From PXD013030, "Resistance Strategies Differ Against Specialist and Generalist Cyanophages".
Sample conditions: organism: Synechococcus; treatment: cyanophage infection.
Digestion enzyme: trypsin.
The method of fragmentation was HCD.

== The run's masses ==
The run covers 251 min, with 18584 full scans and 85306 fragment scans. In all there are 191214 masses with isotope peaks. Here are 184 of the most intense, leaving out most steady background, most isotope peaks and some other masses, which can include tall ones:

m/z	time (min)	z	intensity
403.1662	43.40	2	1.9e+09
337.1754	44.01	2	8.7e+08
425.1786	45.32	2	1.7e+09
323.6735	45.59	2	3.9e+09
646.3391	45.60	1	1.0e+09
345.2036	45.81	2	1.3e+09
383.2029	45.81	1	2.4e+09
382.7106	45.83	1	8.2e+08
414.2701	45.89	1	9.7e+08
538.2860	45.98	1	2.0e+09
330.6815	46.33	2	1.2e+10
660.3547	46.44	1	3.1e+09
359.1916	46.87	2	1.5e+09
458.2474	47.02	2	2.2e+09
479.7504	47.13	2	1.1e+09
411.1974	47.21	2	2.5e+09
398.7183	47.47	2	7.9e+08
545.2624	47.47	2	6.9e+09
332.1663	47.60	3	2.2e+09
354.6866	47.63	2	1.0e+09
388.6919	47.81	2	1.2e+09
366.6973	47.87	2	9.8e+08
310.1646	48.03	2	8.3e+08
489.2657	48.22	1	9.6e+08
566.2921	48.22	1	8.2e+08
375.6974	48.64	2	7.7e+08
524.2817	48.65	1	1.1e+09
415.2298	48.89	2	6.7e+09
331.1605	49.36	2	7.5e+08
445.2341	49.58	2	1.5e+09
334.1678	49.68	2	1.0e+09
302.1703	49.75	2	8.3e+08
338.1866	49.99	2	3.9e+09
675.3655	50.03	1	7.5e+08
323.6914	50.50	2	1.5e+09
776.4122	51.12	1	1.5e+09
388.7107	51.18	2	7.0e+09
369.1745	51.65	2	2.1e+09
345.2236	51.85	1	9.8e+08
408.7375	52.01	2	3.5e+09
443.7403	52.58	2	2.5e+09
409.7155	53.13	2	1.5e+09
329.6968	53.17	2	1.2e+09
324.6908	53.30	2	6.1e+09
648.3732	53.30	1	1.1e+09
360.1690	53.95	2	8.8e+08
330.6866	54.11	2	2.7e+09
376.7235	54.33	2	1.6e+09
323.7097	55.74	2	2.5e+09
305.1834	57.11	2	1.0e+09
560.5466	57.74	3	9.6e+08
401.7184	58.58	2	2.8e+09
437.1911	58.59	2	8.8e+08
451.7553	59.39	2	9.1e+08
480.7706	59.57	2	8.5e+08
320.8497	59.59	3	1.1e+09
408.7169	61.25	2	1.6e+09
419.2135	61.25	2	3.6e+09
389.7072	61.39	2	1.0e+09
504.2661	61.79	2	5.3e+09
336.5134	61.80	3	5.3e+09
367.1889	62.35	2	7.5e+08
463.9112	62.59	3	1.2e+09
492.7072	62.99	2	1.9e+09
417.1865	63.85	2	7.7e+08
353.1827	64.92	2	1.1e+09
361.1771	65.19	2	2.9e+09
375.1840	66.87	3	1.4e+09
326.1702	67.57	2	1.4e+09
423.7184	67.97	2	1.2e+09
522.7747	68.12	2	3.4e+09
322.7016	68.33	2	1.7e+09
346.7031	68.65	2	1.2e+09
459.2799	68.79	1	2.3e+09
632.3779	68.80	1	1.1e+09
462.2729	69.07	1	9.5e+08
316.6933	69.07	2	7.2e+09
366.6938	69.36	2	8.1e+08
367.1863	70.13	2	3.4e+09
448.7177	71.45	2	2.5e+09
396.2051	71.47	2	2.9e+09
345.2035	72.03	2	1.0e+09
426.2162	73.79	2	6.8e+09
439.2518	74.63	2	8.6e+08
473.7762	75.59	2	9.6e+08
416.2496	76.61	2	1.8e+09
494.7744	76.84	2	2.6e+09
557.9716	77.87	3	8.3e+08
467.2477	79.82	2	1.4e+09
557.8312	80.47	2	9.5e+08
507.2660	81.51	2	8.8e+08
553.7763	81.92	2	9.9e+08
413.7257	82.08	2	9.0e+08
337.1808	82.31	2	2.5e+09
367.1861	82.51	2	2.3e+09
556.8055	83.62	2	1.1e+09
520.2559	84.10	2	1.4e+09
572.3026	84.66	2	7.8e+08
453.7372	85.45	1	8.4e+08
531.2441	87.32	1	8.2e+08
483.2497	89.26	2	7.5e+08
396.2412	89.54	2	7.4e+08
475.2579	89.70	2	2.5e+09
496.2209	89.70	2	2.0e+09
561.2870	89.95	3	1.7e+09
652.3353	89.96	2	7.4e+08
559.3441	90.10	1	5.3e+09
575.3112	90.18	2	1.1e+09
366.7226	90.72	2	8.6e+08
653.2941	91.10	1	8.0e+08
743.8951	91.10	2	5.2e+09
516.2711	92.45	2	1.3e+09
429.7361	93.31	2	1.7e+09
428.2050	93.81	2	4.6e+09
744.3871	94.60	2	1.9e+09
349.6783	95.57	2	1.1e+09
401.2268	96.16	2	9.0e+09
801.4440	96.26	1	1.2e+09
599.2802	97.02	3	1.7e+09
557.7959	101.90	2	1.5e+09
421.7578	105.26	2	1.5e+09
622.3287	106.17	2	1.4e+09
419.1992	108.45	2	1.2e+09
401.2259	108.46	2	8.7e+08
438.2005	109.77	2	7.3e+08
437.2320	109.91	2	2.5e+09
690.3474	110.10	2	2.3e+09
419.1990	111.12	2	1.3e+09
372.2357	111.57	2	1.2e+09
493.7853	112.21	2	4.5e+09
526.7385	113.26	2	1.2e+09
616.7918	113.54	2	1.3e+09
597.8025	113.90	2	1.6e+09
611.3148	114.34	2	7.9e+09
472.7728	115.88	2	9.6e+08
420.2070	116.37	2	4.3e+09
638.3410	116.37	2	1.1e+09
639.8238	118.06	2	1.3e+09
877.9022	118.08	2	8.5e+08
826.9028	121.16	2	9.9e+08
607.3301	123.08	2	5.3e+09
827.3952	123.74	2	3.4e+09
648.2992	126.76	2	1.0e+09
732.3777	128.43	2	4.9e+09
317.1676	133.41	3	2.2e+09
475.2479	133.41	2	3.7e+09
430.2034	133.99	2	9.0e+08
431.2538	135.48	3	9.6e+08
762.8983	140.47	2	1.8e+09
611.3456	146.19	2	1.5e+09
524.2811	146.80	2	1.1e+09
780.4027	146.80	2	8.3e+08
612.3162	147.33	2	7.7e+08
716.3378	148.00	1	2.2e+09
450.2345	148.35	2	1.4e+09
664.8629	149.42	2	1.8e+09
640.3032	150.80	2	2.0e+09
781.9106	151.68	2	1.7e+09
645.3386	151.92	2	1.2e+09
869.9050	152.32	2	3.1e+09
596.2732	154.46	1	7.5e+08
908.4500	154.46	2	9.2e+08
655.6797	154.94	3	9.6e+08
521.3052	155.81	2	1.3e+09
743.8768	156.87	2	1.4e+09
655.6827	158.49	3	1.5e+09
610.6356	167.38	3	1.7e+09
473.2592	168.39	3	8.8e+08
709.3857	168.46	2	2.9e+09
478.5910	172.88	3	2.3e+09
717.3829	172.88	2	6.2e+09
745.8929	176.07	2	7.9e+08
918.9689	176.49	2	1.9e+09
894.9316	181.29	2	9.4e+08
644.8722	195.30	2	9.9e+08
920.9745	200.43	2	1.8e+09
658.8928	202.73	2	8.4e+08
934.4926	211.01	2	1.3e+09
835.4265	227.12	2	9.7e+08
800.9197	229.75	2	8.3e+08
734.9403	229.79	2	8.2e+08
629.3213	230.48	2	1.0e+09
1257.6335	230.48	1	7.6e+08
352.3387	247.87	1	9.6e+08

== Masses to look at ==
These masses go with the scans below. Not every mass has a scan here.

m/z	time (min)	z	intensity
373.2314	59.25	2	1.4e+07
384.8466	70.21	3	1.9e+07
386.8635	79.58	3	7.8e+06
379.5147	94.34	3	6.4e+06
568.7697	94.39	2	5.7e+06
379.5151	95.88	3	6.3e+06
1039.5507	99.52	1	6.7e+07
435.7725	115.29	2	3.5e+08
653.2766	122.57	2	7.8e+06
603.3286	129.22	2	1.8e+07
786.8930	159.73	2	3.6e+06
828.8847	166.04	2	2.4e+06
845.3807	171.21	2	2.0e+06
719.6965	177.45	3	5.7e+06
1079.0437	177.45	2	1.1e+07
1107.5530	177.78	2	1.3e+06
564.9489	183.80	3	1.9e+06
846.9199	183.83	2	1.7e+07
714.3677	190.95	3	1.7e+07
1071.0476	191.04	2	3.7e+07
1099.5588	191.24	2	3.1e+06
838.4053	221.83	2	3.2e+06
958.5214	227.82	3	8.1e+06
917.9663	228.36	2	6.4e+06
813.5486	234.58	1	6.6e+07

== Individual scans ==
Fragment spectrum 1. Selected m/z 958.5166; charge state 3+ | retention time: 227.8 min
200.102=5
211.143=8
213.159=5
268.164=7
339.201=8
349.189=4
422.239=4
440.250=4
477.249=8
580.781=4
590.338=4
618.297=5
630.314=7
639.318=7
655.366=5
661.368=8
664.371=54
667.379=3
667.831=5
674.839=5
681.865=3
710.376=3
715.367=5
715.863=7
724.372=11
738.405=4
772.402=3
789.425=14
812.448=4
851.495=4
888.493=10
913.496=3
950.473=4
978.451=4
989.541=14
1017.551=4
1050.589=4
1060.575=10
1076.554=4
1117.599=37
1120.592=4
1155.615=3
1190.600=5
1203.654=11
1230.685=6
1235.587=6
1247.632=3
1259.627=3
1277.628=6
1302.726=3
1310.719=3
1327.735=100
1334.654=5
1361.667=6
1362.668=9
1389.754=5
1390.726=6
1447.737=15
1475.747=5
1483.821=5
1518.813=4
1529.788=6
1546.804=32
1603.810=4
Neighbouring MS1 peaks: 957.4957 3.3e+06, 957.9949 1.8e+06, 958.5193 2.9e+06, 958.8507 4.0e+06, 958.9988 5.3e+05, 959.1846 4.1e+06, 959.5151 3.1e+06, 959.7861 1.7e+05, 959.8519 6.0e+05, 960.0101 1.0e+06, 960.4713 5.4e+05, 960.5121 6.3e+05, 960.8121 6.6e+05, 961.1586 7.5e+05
Peptide: VLNGLK[Carboxymethyl]ETYNSLGVPIGATVQAIQAMK [favoured, 70%]
What each peak is: 200.102 is internal QA, 211.143 is internal PI, 213.159 is b2+, 268.164 is internal PIG, 339.201 is internal PIGA, 349.189 is y3+, 440.250 is internal PIGAT, 477.249 is y4+, 630.314 is b11-H2O++, 639.318 is b11++, 655.366 is y13-H2O++, 661.368 is y6+, 664.371 is y13++, 715.367 is b13-H2O++, 715.863 is b13-NH3++, 724.372 is b13++, 772.402 is y7-NH3+, 789.425 is y7+, 812.448 is b7+, 888.493 is y8+, 913.496 is b8+, 989.541 is y9+, 1060.575 is y10+, 1076.554 is b9+, 1117.599 is y11+, 1190.600 is b10+, 1230.685 is y12+, 1259.627 is b11-H2O+, 1277.628 is b11+, 1310.719 is y13-NH3+, 1327.735 is y13+, 1390.726 is b12+, 1447.737 is b13+, 1483.821 is y15+, 1518.813 is a14+, 1529.788 is b14-NH3+, 1546.804 is b14+

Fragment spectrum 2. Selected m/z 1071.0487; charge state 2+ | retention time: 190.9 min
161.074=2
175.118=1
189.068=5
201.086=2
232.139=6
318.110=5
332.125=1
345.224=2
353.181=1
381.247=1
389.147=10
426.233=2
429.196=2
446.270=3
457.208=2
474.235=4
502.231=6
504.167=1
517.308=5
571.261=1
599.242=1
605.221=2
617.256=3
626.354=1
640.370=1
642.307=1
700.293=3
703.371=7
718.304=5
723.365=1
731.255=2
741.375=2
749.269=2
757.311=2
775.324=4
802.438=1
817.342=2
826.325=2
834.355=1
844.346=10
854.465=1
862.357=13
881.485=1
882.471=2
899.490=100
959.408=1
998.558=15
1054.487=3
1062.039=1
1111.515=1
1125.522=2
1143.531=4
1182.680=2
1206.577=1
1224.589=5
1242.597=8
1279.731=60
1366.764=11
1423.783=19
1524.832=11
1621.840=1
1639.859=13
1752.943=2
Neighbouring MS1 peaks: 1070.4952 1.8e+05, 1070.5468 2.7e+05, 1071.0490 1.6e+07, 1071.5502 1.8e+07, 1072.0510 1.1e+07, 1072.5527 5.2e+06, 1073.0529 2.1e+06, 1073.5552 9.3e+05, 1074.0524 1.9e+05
Peptide: GMEALDTGSPIAVPVGEATLGR [secure, 99%]
What each peak is: 161.074 is a2+, 175.118 is y1+, 189.068 is b2+, 201.086 is internal EA, 232.139 is y2+, 318.110 is b3+, 332.125 is internal MEA, 345.224 is y3+, 381.247 is internal PIAV, 389.147 is b4+, 429.196 is internal EALD, 446.270 is y4+, 474.235 is a5+, 502.231 is b5+, 517.308 is y5+, 599.242 is b6-H2O+, 617.256 is b6+, 640.370 is y13++, 700.293 is b7-H2O+, 703.371 is y7+, 718.304 is b7+, 757.311 is b8-H2O+, 775.324 is b8+, 802.438 is y8+, 844.346 is b9-H2O+, 862.357 is b9+, 881.485 is y9-H2O+, 882.471 is y9-NH3+, 899.490 is y9+, 959.408 is b10+, 998.558 is y10+, 1054.487 is b11-H2O+, 1062.039 is p-H2O++, 1125.522 is b12-H2O+, 1143.531 is b12+, 1182.680 is y12+, 1224.589 is b13-H2O+, 1242.597 is b13+, 1279.731 is y13+, 1366.764 is y14+, 1423.783 is y15+, 1524.832 is y16+, 1621.840 is y17-H2O+, 1639.859 is y17+, 1752.943 is y18+

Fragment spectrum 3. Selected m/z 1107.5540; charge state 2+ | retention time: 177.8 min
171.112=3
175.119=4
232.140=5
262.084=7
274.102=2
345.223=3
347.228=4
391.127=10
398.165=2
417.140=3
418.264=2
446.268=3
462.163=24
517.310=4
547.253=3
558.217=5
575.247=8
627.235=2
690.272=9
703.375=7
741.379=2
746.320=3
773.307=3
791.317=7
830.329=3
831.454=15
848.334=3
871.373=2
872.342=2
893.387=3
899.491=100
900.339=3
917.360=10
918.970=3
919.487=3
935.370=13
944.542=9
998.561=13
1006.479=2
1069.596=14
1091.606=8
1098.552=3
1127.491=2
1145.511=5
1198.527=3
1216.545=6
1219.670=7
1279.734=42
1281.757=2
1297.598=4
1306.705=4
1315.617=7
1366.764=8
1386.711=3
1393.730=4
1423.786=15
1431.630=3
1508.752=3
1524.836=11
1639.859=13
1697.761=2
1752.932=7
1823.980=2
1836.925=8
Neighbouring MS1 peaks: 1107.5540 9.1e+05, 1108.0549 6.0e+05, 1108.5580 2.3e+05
Against scan 2, this peptide measures about 73.01 Da heavier. Shared peaks include scan 2's y9+, y10+, y13+, y14+, y15+, y16+, y17+ and y18+. Moved by the same mass: scan 2's b2+ to 262.084, b3+ to 391.127, b4+ to 462.163, b5+ to 575.247, b6+ to 690.272.
Peptide: [Carbamidomethyl]-GM[Oxidation]EALDTGSPIAVPVGEATLGR [favoured, 75%]
What each peak is: 171.112 is internal AV, 175.119 is y1+, 232.140 is y2+, 262.084 is b2+, 274.102 is internal DTG, 345.223 is y3+, 391.127 is b3+, 398.165 is b4-CH4SO+, 446.268 is y4+, 462.163 is b4+, 517.310 is y5+, 547.253 is a5+, 575.247 is b5+, 690.272 is b6+, 703.375 is y7+, 773.307 is b7-H2O+, 791.317 is b7+, 830.329 is b8-H2O+, 871.373 is b9-CH4SO+, 899.491 is y9+, 917.360 is b9-H2O+, 935.370 is b9+, 998.561 is y10+, 1069.596 is y11+, 1098.552 is p-H2O++, 1127.491 is b11-H2O+, 1145.511 is b11+, 1198.527 is b12-H2O+, 1216.545 is b12+, 1279.734 is y13+, 1297.598 is b13-H2O+, 1315.617 is b13+, 1366.764 is y14+, 1423.786 is y15+, 1524.836 is y16+, 1639.859 is y17+, 1752.932 is y18+, 1823.980 is y19+

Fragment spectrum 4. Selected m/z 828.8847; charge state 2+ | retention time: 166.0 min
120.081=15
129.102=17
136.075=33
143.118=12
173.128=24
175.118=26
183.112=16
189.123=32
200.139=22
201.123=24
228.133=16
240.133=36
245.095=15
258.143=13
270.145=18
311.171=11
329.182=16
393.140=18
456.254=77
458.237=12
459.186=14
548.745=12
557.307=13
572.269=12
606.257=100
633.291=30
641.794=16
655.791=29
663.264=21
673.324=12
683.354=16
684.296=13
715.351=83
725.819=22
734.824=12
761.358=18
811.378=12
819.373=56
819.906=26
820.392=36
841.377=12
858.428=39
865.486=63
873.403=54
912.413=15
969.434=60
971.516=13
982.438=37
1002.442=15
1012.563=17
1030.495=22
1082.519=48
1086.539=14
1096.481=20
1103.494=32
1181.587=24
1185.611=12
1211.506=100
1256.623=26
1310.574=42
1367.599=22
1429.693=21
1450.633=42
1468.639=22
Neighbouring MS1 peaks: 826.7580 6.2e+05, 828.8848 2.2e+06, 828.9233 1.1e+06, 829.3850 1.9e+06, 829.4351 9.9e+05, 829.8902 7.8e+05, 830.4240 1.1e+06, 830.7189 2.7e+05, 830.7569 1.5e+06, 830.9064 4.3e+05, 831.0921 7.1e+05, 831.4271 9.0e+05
Peptide: RPESYWYNDVGTVA [secure, 99%]
What each peak is: 136.075 is Imm-Y, 189.123 is y2+, 240.133 is internal VGT-H2O, 258.143 is internal VGT, 329.182 is y4-H2O+, 393.140 is internal YND, 548.745 is b8++, 606.257 is b9++, 633.291 is b5+, 655.791 is b10++, 684.296 is b11++, 725.819 is b12-H2O++, 734.824 is b12++, 819.373 is b6+, 982.438 is b7+, 1096.481 is b8+, 1211.506 is b9+, 1310.574 is b10+, 1367.599 is b11+, 1450.633 is b12-H2O+, 1468.639 is b12+

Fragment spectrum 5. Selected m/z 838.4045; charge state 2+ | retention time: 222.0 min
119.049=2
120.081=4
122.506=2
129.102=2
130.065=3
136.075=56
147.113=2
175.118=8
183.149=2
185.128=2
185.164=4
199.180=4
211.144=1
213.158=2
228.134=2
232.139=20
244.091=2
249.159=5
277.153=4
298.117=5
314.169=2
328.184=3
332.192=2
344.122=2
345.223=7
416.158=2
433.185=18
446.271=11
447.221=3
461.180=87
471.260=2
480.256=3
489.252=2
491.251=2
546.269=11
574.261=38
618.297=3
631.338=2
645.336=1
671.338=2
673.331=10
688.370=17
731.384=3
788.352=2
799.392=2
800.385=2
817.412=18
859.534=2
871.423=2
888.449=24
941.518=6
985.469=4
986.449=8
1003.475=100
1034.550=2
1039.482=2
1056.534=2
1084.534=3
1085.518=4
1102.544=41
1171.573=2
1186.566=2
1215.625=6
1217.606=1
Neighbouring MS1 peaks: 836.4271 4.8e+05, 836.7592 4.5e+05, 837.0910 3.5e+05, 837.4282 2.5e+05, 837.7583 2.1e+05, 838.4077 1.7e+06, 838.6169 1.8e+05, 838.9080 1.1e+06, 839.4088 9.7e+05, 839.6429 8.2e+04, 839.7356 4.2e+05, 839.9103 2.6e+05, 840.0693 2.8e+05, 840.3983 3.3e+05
Peptide: [Gln->pyro-Glu]-QWYLVDAENQTLGR [secure, 99%]
What each peak is: 136.075 is Imm-Y, 175.118 is y1+, 185.164 is internal LV-CO, 213.158 is internal LV, 232.139 is y2+, 244.091 is internal EN, 249.159 is internal YL-CO, 277.153 is internal YL, 298.117 is b2+, 328.184 is internal LVD, 345.223 is y3+, 433.185 is a3+, 446.271 is y4+, 461.180 is b3+, 491.251 is internal YLVD, 546.269 is a4+, 574.261 is b4+, 645.336 is a5+, 671.338 is y6-NH3+, 673.331 is b5+, 688.370 is y6+, 788.352 is b6+, 800.385 is y7-NH3+, 817.412 is y7+, 871.423 is y8-NH3+, 888.449 is y8+, 985.469 is y9-H2O+, 986.449 is y9-NH3+, 1003.475 is y9+, 1084.534 is y10-H2O+, 1085.518 is y10-NH3+, 1102.544 is y10+, 1215.625 is y11+

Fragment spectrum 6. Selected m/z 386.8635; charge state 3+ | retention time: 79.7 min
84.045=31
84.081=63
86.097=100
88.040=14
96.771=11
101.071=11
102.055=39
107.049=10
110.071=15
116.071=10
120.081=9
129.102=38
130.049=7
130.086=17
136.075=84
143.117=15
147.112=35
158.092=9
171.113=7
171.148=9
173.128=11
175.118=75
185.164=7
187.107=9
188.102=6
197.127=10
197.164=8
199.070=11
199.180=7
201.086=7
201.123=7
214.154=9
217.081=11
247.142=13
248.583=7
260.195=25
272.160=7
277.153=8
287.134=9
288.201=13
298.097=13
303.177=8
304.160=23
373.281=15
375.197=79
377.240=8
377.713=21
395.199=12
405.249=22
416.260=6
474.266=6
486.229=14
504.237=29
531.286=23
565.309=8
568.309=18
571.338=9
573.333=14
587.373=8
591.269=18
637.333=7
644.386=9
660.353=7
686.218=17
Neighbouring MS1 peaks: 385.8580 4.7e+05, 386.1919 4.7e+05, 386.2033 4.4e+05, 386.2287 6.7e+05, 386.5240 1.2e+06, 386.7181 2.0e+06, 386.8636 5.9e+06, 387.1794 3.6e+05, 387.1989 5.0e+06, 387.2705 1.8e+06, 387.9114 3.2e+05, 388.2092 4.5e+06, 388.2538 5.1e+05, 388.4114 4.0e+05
Peptide: HC[Carbamidomethyl]ESGDVLLK picked at isotope +1 [probable, 90%]
What each peak is: 84.045 is Imm-E-H2O, 84.081 is Imm-K-NH3, 86.097 is Imm-L/I, 88.040 is Imm-D, 102.055 is Imm-E, 110.071 is Imm-H, 129.102 is y1-H2O+, 130.086 is y1-NH3+, 147.112 is y1+, 248.583 is b4-H2O++, 260.195 is y2+, 298.097 is b2+, 373.281 is y3+, 587.373 is y5+, 644.386 is y6+, 686.218 is b6+

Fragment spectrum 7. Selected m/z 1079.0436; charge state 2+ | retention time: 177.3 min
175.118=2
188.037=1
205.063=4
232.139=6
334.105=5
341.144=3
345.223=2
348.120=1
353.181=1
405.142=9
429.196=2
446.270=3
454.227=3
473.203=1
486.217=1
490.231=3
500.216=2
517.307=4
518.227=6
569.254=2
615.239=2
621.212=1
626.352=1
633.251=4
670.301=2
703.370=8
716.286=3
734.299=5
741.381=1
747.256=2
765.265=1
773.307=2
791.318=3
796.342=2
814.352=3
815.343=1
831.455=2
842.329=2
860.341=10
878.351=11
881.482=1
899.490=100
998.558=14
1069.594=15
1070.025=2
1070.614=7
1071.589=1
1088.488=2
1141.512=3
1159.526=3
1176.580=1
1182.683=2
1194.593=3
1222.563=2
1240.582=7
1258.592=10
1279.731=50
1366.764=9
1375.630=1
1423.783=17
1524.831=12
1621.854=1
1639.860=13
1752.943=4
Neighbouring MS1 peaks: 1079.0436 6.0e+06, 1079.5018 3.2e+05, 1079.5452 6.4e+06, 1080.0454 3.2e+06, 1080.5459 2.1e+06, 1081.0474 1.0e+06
Compared with scan 2, the neutral mass is about 15.99 Da heavier. Shared peaks include scan 2's y10+, y12+, y13+, y14+, y15+, y16+, y17+ and y18+. Shifted by that mass: scan 2's b2+ to 205.063, b3+ to 334.105, b4+ to 405.142, b5+ to 518.227, b6+ to 633.251.
Peptide: GM[Oxidation]EALDTGSPIAVPVGEATLGR [secure, 99%]
What each peak is: 175.118 is y1+, 205.063 is b2+, 232.139 is y2+, 334.105 is b3+, 341.144 is b4-CH4SO+, 345.223 is y3+, 348.120 is internal M[Oxidation]EA, 405.142 is b4+, 429.196 is internal EALD, 446.270 is y4+, 454.227 is b5-CH4SO+, 490.231 is a5+, 500.216 is b5-H2O+, 517.307 is y5+, 518.227 is b5+, 569.254 is b6-CH4SO+, 615.239 is b6-H2O+, 633.251 is b6+, 670.301 is b7-CH4SO+, 703.370 is y7+, 716.286 is b7-H2O+, 734.299 is b7+, 773.307 is b8-H2O+, 791.318 is b8+, 814.352 is b9-CH4SO+, 860.341 is b9-H2O+, 878.351 is b9+, 881.482 is y9-H2O+, 899.490 is y9+, 998.558 is y10+, 1069.594 is y11+, 1088.488 is b11+, 1141.512 is b12-H2O+, 1159.526 is b12+, 1182.683 is y12+, 1194.593 is b13-CH4SO+, 1240.582 is b13-H2O+, 1258.592 is b13+, 1279.731 is y13+, 1366.764 is y14+, 1423.783 is y15+, 1524.831 is y16+, 1621.854 is y17-H2O+, 1639.860 is y17+, 1752.943 is y18+

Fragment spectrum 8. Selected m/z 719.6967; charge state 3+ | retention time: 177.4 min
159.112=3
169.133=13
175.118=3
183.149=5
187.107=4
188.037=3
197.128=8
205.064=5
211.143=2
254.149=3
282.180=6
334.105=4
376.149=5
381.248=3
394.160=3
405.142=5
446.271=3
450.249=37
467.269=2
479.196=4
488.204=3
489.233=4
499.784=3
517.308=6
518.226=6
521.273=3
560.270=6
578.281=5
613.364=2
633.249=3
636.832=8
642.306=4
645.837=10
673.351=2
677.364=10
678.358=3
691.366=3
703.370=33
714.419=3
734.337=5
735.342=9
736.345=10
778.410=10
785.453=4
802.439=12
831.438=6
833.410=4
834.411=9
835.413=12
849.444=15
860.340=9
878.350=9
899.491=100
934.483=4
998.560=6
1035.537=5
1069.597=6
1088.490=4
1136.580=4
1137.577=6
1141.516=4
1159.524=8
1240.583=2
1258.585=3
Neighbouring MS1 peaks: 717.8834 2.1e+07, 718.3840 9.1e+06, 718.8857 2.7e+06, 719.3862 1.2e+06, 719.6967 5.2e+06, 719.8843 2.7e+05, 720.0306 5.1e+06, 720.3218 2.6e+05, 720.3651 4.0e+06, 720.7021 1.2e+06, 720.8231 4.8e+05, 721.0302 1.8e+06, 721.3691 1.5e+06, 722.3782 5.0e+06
The same neutral mass as scan 7, in a different charge state and at about the same time. The peaks in common include scan 7's b13+, y1+, y4+, y5+, y7+, y9+, y10+ and y11+.
Peptide: GM[Oxidation]EALDTGSPIAVPVGEATLGR [secure, 99%]
What each peak is: 169.133 is internal VP-CO, 175.118 is y1+, 183.149 is internal PI-CO, 197.128 is internal VP, 205.064 is b2+, 211.143 is internal PI, 254.149 is internal PVG, 282.180 is internal PIA, 334.105 is b3+, 381.248 is internal PIAV, 405.142 is b4+, 446.271 is y4+, 450.249 is y9++, 499.784 is y10++, 517.308 is y5+, 518.226 is b5+, 633.249 is b6+, 703.370 is y7+, 802.439 is y8+, 860.340 is b9-H2O+, 878.350 is b9+, 899.491 is y9+, 998.560 is y10+, 1069.597 is y11+, 1088.490 is b11+, 1141.516 is b12-H2O+, 1159.524 is b12+, 1240.583 is b13-H2O+, 1258.585 is b13+

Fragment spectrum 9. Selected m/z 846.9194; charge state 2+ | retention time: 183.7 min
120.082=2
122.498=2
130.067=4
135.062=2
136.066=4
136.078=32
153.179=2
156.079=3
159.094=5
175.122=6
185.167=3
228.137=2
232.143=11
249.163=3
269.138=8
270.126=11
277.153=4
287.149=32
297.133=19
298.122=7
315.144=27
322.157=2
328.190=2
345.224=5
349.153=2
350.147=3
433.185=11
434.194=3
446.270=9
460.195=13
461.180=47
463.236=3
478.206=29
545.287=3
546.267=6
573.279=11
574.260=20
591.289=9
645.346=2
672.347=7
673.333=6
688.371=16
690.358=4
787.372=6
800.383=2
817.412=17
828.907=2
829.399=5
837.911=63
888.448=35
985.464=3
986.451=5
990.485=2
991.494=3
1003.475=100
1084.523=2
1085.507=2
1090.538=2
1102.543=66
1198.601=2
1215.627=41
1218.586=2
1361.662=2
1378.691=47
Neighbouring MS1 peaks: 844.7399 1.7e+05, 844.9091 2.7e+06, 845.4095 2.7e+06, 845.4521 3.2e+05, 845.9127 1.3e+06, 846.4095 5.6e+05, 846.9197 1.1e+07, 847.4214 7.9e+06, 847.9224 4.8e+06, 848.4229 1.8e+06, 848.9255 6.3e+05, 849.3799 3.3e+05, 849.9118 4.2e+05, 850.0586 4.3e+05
Against scan 5, the neutral mass is about 17.03 Da heavier. Recurring here: that scan's y3+, y4+, y6+, y7+, y8+, y9+, y10+ and y11+. Shifted by that mass: scan 5's b2+ to 315.144, b3+ to 478.206, b4+ to 591.289, b5+ to 690.358.
Peptide: QWYLVDAENQTLGR [secure, 99%]
What each peak is: 277.153 is internal YL, 287.149 is a2+, 297.133 is b2-H2O+, 315.144 is b2+, 345.224 is y3+, 350.147 is internal WY, 446.270 is y4+, 460.195 is b3-H2O+, 461.180 is b3-NH3+, 478.206 is b3+, 573.279 is b4-H2O+, 574.260 is b4-NH3+, 591.289 is b4+, 672.347 is b5-H2O+, 673.333 is b5-NH3+, 688.371 is y6+, 690.358 is b5+, 787.372 is b6-H2O+, 800.383 is y7-NH3+, 817.412 is y7+, 837.911 is p-H2O++, 888.448 is y8+, 985.464 is y9-H2O+, 986.451 is y9-NH3+, 1003.475 is y9+, 1085.507 is y10-NH3+, 1102.543 is y10+, 1198.601 is y11-NH3+, 1215.627 is y11+, 1361.662 is y12-NH3+, 1378.691 is y12+

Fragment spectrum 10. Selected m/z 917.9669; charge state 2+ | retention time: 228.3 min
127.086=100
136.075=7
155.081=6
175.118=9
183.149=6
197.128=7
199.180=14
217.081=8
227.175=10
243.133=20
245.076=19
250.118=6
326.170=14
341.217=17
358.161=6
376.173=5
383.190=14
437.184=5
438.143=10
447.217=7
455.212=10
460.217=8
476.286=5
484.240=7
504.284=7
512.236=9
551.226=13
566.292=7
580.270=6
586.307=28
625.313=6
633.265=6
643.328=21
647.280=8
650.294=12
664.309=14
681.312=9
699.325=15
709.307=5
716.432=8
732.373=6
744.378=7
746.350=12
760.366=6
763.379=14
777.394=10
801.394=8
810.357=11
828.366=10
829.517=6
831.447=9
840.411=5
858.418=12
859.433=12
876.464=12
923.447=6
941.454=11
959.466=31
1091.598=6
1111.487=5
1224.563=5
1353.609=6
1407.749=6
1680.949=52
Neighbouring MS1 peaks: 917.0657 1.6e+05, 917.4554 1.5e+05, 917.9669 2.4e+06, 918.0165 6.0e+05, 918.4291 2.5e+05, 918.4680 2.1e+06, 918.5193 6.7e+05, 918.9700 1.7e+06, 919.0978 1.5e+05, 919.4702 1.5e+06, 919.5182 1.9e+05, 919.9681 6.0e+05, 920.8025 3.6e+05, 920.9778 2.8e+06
Peptide: LINYC[Carbamidomethyl]LVTGGTGPLDEL [secure, 99%]
What each peak is: 136.075 is Imm-Y, 199.180 is a2+, 227.175 is b2+, 243.133 is y2-H2O+, 326.170 is internal PLD, 341.217 is b3+, 358.161 is y3-H2O+, 376.173 is y3+, 383.190 is internal GPLD, 437.184 is internal YC[Carbamidomethyl]L, 438.143 is internal NYC[Carbamidomethyl], 455.212 is internal PLDE, 476.286 is a4+, 504.284 is b4+, 551.226 is internal INYC[Carbamidomethyl], 586.307 is y5+, 625.313 is y6-H2O+, 643.328 is y6+, 647.280 is b5-NH3+, 664.309 is b5+, 744.378 is y7+, 760.366 is b6-NH3+, 777.394 is b6+, 801.394 is y8+, 840.411 is y9-H2O+, 858.418 is y9+, 859.433 is b7-NH3+, 876.464 is b7+, 941.454 is y10-H2O+, 959.466 is y10+

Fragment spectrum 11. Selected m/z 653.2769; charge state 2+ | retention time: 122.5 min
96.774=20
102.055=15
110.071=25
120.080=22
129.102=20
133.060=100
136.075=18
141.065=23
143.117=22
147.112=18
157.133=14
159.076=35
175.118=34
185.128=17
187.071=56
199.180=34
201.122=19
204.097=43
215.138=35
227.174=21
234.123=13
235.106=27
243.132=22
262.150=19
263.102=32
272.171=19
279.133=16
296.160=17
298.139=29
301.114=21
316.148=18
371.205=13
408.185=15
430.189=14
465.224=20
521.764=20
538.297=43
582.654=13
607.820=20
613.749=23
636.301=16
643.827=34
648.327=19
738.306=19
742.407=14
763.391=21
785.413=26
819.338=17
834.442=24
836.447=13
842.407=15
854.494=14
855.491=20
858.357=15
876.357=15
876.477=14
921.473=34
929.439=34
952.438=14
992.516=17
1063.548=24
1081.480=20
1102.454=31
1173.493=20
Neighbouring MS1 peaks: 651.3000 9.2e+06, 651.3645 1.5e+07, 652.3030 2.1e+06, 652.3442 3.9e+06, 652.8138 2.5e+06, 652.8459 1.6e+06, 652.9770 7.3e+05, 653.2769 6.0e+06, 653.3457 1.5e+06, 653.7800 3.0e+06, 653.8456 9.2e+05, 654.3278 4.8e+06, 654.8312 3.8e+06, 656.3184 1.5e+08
Peptide: GENFSHFGPEAN [secure, 99%]
What each peak is: 102.055 is Imm-E, 110.071 is Imm-H, 120.080 is Imm-F, 133.060 is y1+, 159.076 is a2+, 187.071 is b2+, 204.097 is y2+, 298.139 is internal PEA, 301.114 is b3+, 430.189 is y4+, 819.338 is b7+, 876.357 is b8+, 1102.454 is b10+, 1173.493 is b11+

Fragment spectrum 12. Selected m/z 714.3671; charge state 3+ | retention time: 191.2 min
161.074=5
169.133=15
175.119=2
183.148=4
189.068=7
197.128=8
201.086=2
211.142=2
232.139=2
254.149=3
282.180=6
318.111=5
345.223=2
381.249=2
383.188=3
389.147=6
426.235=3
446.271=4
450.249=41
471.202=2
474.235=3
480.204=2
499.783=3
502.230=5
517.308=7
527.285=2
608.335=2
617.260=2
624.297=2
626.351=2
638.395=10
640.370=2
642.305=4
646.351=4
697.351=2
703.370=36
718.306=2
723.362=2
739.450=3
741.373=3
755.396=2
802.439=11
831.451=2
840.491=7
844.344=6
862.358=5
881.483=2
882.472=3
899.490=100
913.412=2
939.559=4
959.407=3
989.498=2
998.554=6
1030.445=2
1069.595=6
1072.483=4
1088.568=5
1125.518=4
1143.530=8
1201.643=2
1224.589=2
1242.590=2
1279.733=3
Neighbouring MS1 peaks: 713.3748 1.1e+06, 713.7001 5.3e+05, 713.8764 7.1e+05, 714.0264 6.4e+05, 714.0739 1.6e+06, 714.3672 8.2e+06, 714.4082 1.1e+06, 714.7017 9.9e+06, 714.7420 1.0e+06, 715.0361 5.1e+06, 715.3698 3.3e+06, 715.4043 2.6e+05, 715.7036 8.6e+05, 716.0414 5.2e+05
The same neutral mass as scan 2, at another charge and at about the same time. Shared peaks include that scan's y4+, y5+, y7+, y8+, y9+, y10+, y13+ and y13++.
Peptide: GMEALDTGSPIAVPVGEATLGR [secure, 99%]
What each peak is: 161.074 is a2+, 169.133 is internal VP-CO, 175.119 is y1+, 183.148 is internal PI-CO, 189.068 is b2+, 197.128 is internal VP, 201.086 is internal EA, 211.142 is internal PI, 232.139 is y2+, 254.149 is internal PVG, 282.180 is internal PIA, 318.111 is b3+, 345.223 is y3+, 381.249 is internal PIAV, 383.188 is internal PVGE, 389.147 is b4+, 446.271 is y4+, 450.249 is y9++, 474.235 is a5+, 499.783 is y10++, 502.230 is b5+, 517.308 is y5+, 617.260 is b6+, 640.370 is y13++, 646.351 is y6+, 703.370 is y7+, 718.306 is b7+, 802.439 is y8+, 844.344 is b9-H2O+, 862.358 is b9+, 881.483 is y9-H2O+, 882.472 is y9-NH3+, 899.490 is y9+, 959.407 is b10+, 998.554 is y10+, 1069.595 is y11+, 1072.483 is b11+, 1125.518 is b12-H2O+, 1143.530 is b12+, 1224.589 is b13-H2O+, 1242.590 is b13+, 1279.733 is y13+

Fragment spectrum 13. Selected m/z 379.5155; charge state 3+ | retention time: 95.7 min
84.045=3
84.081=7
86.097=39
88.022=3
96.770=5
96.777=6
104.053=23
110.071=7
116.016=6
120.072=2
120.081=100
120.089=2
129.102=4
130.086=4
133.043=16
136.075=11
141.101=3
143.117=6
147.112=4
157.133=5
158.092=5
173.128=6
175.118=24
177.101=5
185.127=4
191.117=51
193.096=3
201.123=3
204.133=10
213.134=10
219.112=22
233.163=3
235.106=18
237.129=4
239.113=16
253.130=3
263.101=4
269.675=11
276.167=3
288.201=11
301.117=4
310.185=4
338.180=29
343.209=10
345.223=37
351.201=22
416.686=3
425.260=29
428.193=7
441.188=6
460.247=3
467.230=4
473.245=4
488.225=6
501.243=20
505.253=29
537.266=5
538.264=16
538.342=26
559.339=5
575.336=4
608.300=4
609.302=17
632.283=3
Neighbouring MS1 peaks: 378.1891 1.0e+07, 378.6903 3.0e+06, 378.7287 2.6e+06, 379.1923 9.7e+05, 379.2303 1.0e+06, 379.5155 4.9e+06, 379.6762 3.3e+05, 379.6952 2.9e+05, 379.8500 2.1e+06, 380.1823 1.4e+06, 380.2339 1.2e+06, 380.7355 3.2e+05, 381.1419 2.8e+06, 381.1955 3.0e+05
Peptide: THVYMC[Carbamidomethyl]GLR [secure, 99%]
What each peak is: 86.097 is Imm-L/I, 104.053 is Imm-M, 110.071 is Imm-H, 133.043 is Imm-C(cam), 136.075 is Imm-Y, 158.092 is y1-NH3+, 175.118 is y1+, 239.113 is b2+, 253.130 is y4++, 288.201 is y2+, 310.185 is a3+, 338.180 is b3+, 345.223 is y3+, 473.245 is a4+, 488.225 is y4-NH3+, 501.243 is b4+, 505.253 is y4+, 632.283 is b5+

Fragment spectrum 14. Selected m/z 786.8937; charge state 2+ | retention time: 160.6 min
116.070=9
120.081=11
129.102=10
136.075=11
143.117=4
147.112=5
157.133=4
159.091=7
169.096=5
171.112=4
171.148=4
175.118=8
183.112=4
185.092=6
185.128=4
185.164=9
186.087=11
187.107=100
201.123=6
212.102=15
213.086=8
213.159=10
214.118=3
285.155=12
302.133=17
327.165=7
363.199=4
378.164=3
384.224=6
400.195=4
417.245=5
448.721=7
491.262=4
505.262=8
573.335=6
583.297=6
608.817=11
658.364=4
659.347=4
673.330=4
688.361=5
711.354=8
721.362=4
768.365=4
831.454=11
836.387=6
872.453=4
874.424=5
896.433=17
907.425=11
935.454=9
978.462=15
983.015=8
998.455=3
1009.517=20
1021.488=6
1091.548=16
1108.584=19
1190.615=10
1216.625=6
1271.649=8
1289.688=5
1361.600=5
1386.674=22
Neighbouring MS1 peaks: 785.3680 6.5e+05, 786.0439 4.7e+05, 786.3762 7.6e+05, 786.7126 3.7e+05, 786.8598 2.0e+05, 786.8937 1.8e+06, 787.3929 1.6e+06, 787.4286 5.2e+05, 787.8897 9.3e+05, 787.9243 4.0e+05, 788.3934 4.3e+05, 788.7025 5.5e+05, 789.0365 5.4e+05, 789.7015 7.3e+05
Peptide: ALGGHFQGQLVYDPA [secure, 99%]
What each peak is: 120.081 is Imm-F, 136.075 is Imm-Y, 143.117 is internal LG-CO, 157.133 is a2+, 169.096 is y2-H2O+, 171.112 is internal LG, 185.092 is internal DP-CO, 185.128 is b2+, 185.164 is internal LV-CO, 186.087 is internal QG, 187.107 is y2+, 213.086 is internal DP, 213.159 is internal LV, 302.133 is y3+, 378.164 is internal VYD, 448.721 is b9++, 505.262 is b10++, 583.297 is b6+, 711.354 is b7+, 896.433 is b9+, 1009.517 is b10+, 1108.584 is b11+, 1271.649 is b12+, 1386.674 is b13+

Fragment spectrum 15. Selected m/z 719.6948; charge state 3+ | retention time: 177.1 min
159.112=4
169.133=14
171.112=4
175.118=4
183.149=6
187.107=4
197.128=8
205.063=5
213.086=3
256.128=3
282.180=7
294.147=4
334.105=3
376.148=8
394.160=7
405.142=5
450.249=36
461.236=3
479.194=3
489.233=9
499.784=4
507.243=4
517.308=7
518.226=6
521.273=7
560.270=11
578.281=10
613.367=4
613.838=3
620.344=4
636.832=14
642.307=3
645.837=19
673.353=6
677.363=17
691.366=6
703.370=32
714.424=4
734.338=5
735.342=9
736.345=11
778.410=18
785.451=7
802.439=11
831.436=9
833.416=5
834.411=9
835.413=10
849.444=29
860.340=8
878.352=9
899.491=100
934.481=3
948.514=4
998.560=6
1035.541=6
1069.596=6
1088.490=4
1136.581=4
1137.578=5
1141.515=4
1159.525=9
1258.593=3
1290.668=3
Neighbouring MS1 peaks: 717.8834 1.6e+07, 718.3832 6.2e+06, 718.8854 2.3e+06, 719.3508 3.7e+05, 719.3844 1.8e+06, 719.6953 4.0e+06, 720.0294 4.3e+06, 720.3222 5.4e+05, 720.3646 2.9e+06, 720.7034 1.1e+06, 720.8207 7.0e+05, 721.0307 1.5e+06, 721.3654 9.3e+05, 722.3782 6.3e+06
Same precursor as scan 8 and at about the same time. The peaks in common include that scan's y5+, y7+, y8+, y9+, y9++, y10+, y10++ and y11+.
Peptide: GM[Oxidation]EALDTGSPIAVPVGEATLGR [probable, 90%]
What each peak is: 169.133 is internal VP-CO, 171.112 is internal AV, 175.118 is y1+, 197.128 is internal VP, 205.063 is b2+, 282.180 is internal PIA, 334.105 is b3+, 405.142 is b4+, 450.249 is y9++, 499.784 is y10++, 517.308 is y5+, 518.226 is b5+, 703.370 is y7+, 802.439 is y8+, 860.340 is b9-H2O+, 878.352 is b9+, 899.491 is y9+, 998.560 is y10+, 1069.596 is y11+, 1088.490 is b11+, 1141.515 is b12-H2O+, 1159.525 is b12+, 1258.593 is b13+

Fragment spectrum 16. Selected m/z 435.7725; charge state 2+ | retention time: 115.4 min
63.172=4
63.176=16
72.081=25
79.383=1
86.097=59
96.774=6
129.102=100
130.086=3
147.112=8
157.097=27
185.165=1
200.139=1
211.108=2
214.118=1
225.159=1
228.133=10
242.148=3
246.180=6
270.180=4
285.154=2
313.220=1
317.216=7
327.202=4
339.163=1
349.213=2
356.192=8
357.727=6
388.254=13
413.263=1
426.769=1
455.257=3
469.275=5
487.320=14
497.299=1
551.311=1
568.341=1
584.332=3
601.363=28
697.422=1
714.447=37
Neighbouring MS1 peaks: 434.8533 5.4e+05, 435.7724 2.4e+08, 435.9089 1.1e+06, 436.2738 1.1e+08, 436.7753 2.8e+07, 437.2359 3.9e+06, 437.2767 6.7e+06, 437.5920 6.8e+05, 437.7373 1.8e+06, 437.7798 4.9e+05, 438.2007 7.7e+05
Peptide: GVLNVAAVK [favoured, 80%] or GVLNAVAVK [outside chance, 15%]
Another sequence also explains some of the peaks.
What each peak is for the leading candidate: 72.081 is Imm-V, 86.097 is Imm-L/I, 129.102 is a2+, 130.086 is y1-NH3+, 147.112 is y1+, 157.097 is b2+, 200.139 is internal LN-CO, 214.118 is internal NV, 228.133 is internal LN, 242.148 is internal VAA, 246.180 is y2+, 270.180 is b3+, 285.154 is internal NVA, 317.216 is y3+, 327.202 is internal VLN, 349.213 is y7-NH3++, 356.192 is internal NVAA, 357.727 is y7++, 388.254 is y4+, 426.769 is p-H2O++, 487.320 is y5+, 584.332 is y6-NH3+, 601.363 is y6+, 697.422 is y7-NH3+, 714.447 is y7+

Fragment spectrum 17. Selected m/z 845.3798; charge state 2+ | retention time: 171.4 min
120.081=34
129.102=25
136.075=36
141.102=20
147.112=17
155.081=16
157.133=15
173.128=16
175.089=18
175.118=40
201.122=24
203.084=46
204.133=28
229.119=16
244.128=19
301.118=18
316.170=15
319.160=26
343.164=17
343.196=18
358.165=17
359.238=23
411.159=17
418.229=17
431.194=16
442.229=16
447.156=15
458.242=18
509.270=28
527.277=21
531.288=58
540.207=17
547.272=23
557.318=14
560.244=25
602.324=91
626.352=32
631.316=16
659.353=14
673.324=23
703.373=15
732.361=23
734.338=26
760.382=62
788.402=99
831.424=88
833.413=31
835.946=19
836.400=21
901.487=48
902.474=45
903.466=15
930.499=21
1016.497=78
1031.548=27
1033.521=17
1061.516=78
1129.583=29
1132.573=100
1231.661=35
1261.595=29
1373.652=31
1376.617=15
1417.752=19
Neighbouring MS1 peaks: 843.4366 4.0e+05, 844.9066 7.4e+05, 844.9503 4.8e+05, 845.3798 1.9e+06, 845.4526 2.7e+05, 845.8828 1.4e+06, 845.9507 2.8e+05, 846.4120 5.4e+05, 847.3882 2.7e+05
Peptide: AGAGGDEAC[Carbamidomethyl]LWAGDLAR [probable, 90%]
What each peak is: 175.118 is y1+, 359.238 is y3+, 411.159 is b6-H2O+, 531.288 is y5+, 540.207 is b7-H2O+, 602.324 is y6+, 788.402 is y7+, 901.487 is y8+, 1061.516 is y9+, 1261.595 is y11+, 1376.617 is y12+

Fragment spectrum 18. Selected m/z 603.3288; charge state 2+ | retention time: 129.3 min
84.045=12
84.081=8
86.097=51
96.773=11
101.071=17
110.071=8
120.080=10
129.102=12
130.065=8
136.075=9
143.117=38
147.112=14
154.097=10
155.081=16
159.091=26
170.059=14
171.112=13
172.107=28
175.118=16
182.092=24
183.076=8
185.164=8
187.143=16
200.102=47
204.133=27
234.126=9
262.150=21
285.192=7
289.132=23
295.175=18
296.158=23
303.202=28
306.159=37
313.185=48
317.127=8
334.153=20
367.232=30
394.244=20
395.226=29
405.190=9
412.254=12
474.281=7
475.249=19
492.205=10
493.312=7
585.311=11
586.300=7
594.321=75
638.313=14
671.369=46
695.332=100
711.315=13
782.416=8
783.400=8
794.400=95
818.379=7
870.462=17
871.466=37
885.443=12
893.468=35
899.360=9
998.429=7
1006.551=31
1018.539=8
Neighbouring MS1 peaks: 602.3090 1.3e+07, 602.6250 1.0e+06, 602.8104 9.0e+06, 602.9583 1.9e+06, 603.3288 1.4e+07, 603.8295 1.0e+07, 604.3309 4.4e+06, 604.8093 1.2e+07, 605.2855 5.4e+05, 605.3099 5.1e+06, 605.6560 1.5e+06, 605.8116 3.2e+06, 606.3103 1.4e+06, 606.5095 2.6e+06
Peptide: QALVVGYGDVGK [secure, 99%]
What each peak is: 84.045 is Imm-Q-NH3, 84.081 is Imm-K-NH3, 86.097 is Imm-L/I, 101.071 is a1+, 129.102 is y1-H2O+, 136.075 is Imm-Y, 147.112 is y1+, 172.107 is a2+, 182.092 is b2-H2O+, 183.076 is b2-NH3+, 200.102 is b2+, 204.133 is y2+, 285.192 is a3+, 295.175 is b3-H2O+, 296.158 is b3-NH3+, 303.202 is y3+, 313.185 is b3+, 394.244 is b4-H2O+, 395.226 is b4-NH3+, 412.254 is b4+, 475.249 is y5+, 493.312 is b5-H2O+, 594.321 is p-H2O++, 638.313 is y6+, 695.332 is y7+, 794.400 is y8+, 885.443 is b9-H2O+, 893.468 is y9+, 1006.551 is y10+

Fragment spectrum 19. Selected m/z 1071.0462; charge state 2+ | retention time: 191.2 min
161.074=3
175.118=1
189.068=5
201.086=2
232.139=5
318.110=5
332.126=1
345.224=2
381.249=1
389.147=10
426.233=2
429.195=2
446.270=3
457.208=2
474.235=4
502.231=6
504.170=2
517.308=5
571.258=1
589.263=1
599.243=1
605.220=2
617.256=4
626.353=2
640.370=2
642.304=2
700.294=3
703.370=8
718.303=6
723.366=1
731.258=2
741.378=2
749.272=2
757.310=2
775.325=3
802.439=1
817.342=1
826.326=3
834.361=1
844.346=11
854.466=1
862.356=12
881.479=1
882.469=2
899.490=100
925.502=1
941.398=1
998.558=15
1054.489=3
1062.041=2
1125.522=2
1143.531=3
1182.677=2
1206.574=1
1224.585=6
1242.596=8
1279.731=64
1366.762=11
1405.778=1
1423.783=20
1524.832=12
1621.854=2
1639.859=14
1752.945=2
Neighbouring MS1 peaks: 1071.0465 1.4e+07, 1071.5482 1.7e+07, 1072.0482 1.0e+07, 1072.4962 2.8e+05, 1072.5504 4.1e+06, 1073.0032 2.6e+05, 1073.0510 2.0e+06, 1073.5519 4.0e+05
Same neutral mass as scan 12, in a different charge state and at about the same time. The peaks in common include that scan's y4+, y5+, y7+, y8+, y9+, y10+, y13+ and y13++.
Peptide: GMEALDTGSPIAVPVGEATLGR [secure, 99%]
What each peak is: 161.074 is a2+, 175.118 is y1+, 189.068 is b2+, 201.086 is internal EA, 232.139 is y2+, 318.110 is b3+, 332.126 is internal MEA, 345.224 is y3+, 381.249 is internal PIAV, 389.147 is b4+, 429.195 is internal EALD, 446.270 is y4+, 474.235 is a5+, 502.231 is b5+, 517.308 is y5+, 589.263 is a6+, 599.243 is b6-H2O+, 617.256 is b6+, 640.370 is y13++, 700.294 is b7-H2O+, 703.370 is y7+, 718.303 is b7+, 757.310 is b8-H2O+, 775.325 is b8+, 802.439 is y8+, 834.361 is a9+, 844.346 is b9-H2O+, 862.356 is b9+, 881.479 is y9-H2O+, 882.469 is y9-NH3+, 899.490 is y9+, 941.398 is b10-H2O+, 998.558 is y10+, 1054.489 is b11-H2O+, 1062.041 is p-H2O++, 1125.522 is b12-H2O+, 1143.531 is b12+, 1182.677 is y12+, 1224.585 is b13-H2O+, 1242.596 is b13+, 1279.731 is y13+, 1366.762 is y14+, 1405.778 is y15-H2O+, 1423.783 is y15+, 1524.832 is y16+, 1621.854 is y17-H2O+, 1639.859 is y17+, 1752.945 is y18+

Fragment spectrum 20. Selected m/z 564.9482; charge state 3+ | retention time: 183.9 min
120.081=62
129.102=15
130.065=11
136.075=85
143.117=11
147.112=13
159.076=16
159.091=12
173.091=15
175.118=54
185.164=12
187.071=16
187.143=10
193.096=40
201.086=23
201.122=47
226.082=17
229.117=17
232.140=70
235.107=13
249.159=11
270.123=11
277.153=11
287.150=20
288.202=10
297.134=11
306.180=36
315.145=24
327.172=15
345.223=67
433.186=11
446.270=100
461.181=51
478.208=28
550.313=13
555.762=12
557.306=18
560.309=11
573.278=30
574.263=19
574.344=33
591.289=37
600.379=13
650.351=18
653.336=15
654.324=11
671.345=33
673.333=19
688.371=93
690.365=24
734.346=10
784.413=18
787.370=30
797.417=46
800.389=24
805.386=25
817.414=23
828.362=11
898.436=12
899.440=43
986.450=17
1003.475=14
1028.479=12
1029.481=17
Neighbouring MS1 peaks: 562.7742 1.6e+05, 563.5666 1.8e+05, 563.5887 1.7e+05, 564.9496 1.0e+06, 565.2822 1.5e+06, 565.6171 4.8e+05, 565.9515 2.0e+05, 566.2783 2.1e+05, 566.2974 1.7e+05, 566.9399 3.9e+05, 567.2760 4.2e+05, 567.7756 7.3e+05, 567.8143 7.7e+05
The same neutral mass as scan 9, in a different charge state and at about the same time. Recurring here: that scan's b3+, b4+, b5+, y3+, y4+, y6+, y7+ and y9+.
Peptide: QWYLVDAENQTLGR [secure, 99%]
What each peak is: 136.075 is Imm-Y, 159.076 is internal DA-CO, 159.091 is Imm-W, 173.091 is internal AE-CO, 175.118 is y1+, 187.071 is internal DA, 201.086 is internal AE, 232.140 is y2+, 249.159 is internal YL-CO, 277.153 is internal YL, 287.150 is a2+, 297.134 is b2-H2O+, 315.145 is b2+, 345.223 is y3+, 446.270 is y4+, 461.181 is b3-NH3+, 478.208 is b3+, 557.306 is y5-NH3+, 573.278 is b4-H2O+, 574.263 is b4-NH3+, 591.289 is b4+, 671.345 is y6-NH3+, 673.333 is b5-NH3+, 688.371 is y6+, 690.365 is b5+, 787.370 is b6-H2O+, 800.389 is y7-NH3+, 805.386 is b6+, 817.414 is y7+, 986.450 is y9-NH3+, 1003.475 is y9+

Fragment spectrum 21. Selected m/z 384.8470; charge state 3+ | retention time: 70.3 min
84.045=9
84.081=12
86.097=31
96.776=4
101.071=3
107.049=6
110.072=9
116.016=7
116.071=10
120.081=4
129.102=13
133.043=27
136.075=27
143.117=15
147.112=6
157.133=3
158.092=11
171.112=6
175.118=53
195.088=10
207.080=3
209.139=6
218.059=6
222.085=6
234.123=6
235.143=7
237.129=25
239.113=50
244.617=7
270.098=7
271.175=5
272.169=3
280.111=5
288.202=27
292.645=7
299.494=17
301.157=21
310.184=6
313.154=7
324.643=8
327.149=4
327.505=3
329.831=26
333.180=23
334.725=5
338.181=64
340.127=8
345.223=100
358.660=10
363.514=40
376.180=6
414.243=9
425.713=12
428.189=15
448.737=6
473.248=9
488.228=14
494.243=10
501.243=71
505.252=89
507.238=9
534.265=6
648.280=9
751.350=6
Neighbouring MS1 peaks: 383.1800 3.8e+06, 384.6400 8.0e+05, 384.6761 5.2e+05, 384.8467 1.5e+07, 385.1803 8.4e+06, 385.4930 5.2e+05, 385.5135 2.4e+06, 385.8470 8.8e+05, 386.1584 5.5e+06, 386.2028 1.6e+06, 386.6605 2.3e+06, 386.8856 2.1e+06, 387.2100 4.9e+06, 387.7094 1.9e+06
Relative to scan 13, this peptide measures about 15.99 Da heavier. Recurring here: that scan's b2+, b3+, b4+, y1+, y2+, y3+ and y4+. Moved by the same mass: scan 13's b5+ to 648.280.
Peptide: THVYM[Oxidation]C[Carbamidomethyl]GLR [secure, 99%]
What each peak is: 86.097 is Imm-L/I, 110.072 is Imm-H, 133.043 is Imm-C(cam), 136.075 is Imm-Y, 143.117 is internal GL-CO, 158.092 is y1-NH3+, 171.112 is internal GL, 175.118 is y1+, 218.059 is internal C[Carbamidomethyl]G, 239.113 is b2+, 244.617 is y4-NH3++, 271.175 is y2-NH3+, 288.202 is y2+, 310.184 is a3+, 324.643 is b5++, 338.181 is b3+, 345.223 is y3+, 363.514 is p-CH4SO+++, 473.248 is a4+, 488.228 is y4-NH3+, 501.243 is b4+, 505.252 is y4+, 648.280 is b5+, 751.350 is y6-CH4SO+

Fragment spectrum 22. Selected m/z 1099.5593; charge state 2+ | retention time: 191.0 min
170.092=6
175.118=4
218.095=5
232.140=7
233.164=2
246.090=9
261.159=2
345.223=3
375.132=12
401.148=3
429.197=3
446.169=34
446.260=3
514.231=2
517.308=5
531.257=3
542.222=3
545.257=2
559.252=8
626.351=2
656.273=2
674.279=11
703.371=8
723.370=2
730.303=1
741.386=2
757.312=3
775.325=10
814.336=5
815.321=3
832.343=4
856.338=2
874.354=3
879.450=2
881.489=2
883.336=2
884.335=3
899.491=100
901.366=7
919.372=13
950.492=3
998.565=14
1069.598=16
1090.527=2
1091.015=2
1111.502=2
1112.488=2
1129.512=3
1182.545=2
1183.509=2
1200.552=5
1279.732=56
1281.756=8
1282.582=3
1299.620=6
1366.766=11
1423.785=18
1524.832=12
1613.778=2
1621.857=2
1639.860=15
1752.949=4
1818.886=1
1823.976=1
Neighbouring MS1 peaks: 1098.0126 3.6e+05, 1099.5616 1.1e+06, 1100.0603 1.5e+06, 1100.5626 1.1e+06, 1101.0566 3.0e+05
Peptide: GM[Carbamidomethyl]EALDTGSPIAVPVGEATLGR [uncertain, 40%] or [Carbamidomethyl]-GMEALDTGSPIAVPVGEATLGR [outside chance, 20%]
Localization is not certain.
What each peak is for the leading candidate: 175.118 is y1+, 218.095 is a2+, 232.140 is y2+, 246.090 is b2+, 345.223 is y3+, 375.132 is b3+, 429.197 is internal EALD, 446.169 is b4+, 517.308 is y5+, 531.257 is a5+, 559.252 is b5+, 656.273 is b6-H2O+, 674.279 is b6+, 703.371 is y7+, 757.312 is b7-H2O+, 775.325 is b7+, 814.336 is b8-H2O+, 832.343 is b8+, 881.489 is y9-H2O+, 899.491 is y9+, 901.366 is b9-H2O+, 919.372 is b9+, 998.565 is y10+, 1069.598 is y11+, 1111.502 is b11-H2O+, 1129.512 is b11+, 1182.545 is b12-H2O+, 1200.552 is b12+, 1279.732 is y13+, 1299.620 is b13+, 1366.766 is y14+, 1423.785 is y15+, 1524.832 is y16+, 1621.857 is y17-H2O+, 1639.860 is y17+, 1752.949 is y18+, 1823.976 is y19+

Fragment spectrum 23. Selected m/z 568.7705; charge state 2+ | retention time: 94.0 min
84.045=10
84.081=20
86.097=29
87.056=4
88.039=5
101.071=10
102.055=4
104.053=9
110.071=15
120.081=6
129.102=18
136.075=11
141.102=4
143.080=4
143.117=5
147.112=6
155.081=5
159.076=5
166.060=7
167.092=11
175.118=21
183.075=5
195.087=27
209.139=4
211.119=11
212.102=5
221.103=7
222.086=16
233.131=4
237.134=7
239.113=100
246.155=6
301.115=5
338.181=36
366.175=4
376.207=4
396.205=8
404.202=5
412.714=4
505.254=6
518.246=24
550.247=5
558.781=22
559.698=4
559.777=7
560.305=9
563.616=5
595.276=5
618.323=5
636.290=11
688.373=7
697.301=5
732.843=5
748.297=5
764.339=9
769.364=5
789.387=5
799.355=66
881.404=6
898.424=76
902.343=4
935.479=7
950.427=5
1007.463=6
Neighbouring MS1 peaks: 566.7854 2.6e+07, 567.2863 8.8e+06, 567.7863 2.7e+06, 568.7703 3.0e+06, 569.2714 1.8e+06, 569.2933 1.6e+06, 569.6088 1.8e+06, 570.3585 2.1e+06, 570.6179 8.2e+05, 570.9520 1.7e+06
Same neutral mass as scan 13, in a different charge state, but 2 min earlier. Shared peaks include that scan's b2+, b3+, y1+ and y4+.
Peptide: THVYMC[Carbamidomethyl]GLR [secure, 99%]
What each peak is: 86.097 is Imm-L/I, 104.053 is Imm-M, 110.071 is Imm-H, 136.075 is Imm-Y, 175.118 is y1+, 209.139 is internal HV-CO, 211.119 is a2+, 221.103 is b2-H2O+, 237.134 is internal HV, 239.113 is b2+, 338.181 is b3+, 505.254 is y4+, 518.246 is y8++, 636.290 is y5+, 799.355 is y6+, 881.404 is y7-NH3+, 898.424 is y7+

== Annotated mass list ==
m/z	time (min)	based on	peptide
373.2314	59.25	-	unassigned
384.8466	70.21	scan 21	THVYM[Oxidation]C[Carbamidomethyl]GLR
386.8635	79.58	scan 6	HC[Carbamidomethyl]ESGDVLLK picked at isotope +1
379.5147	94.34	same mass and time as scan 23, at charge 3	THVYMC[Carbamidomethyl]GLR
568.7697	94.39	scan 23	THVYMC[Carbamidomethyl]GLR
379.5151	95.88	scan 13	THVYMC[Carbamidomethyl]GLR
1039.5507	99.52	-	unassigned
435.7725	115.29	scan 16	GVLNVAAVK (uncertain)
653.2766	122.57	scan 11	GENFSHFGPEAN
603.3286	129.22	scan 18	QALVVGYGDVGK
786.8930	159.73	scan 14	ALGGHFQGQLVYDPA
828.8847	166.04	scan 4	RPESYWYNDVGTVA
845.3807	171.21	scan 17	AGAGGDEAC[Carbamidomethyl]LWAGDLAR
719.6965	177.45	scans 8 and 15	GM[Oxidation]EALDTGSPIAVPVGEATLGR
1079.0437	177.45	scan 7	GM[Oxidation]EALDTGSPIAVPVGEATLGR
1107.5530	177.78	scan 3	[Carbamidomethyl]-GM[Oxidation]EALDTGSPIAVPVGEATLGR (uncertain)
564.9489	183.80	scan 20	QWYLVDAENQTLGR
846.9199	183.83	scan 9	QWYLVDAENQTLGR
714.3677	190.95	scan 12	GMEALDTGSPIAVPVGEATLGR
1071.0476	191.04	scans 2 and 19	GMEALDTGSPIAVPVGEATLGR
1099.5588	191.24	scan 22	GM[Carbamidomethyl]EALDTGSPIAVPVGEATLGR (only a guess)
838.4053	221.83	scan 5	[Gln->pyro-Glu]-QWYLVDAENQTLGR
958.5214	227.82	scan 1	VLNGLK[Carboxymethyl]ETYNSLGVPIGATVQAIQAMK (uncertain)
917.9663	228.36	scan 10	LINYC[Carbamidomethyl]LVTGGTGPLDEL
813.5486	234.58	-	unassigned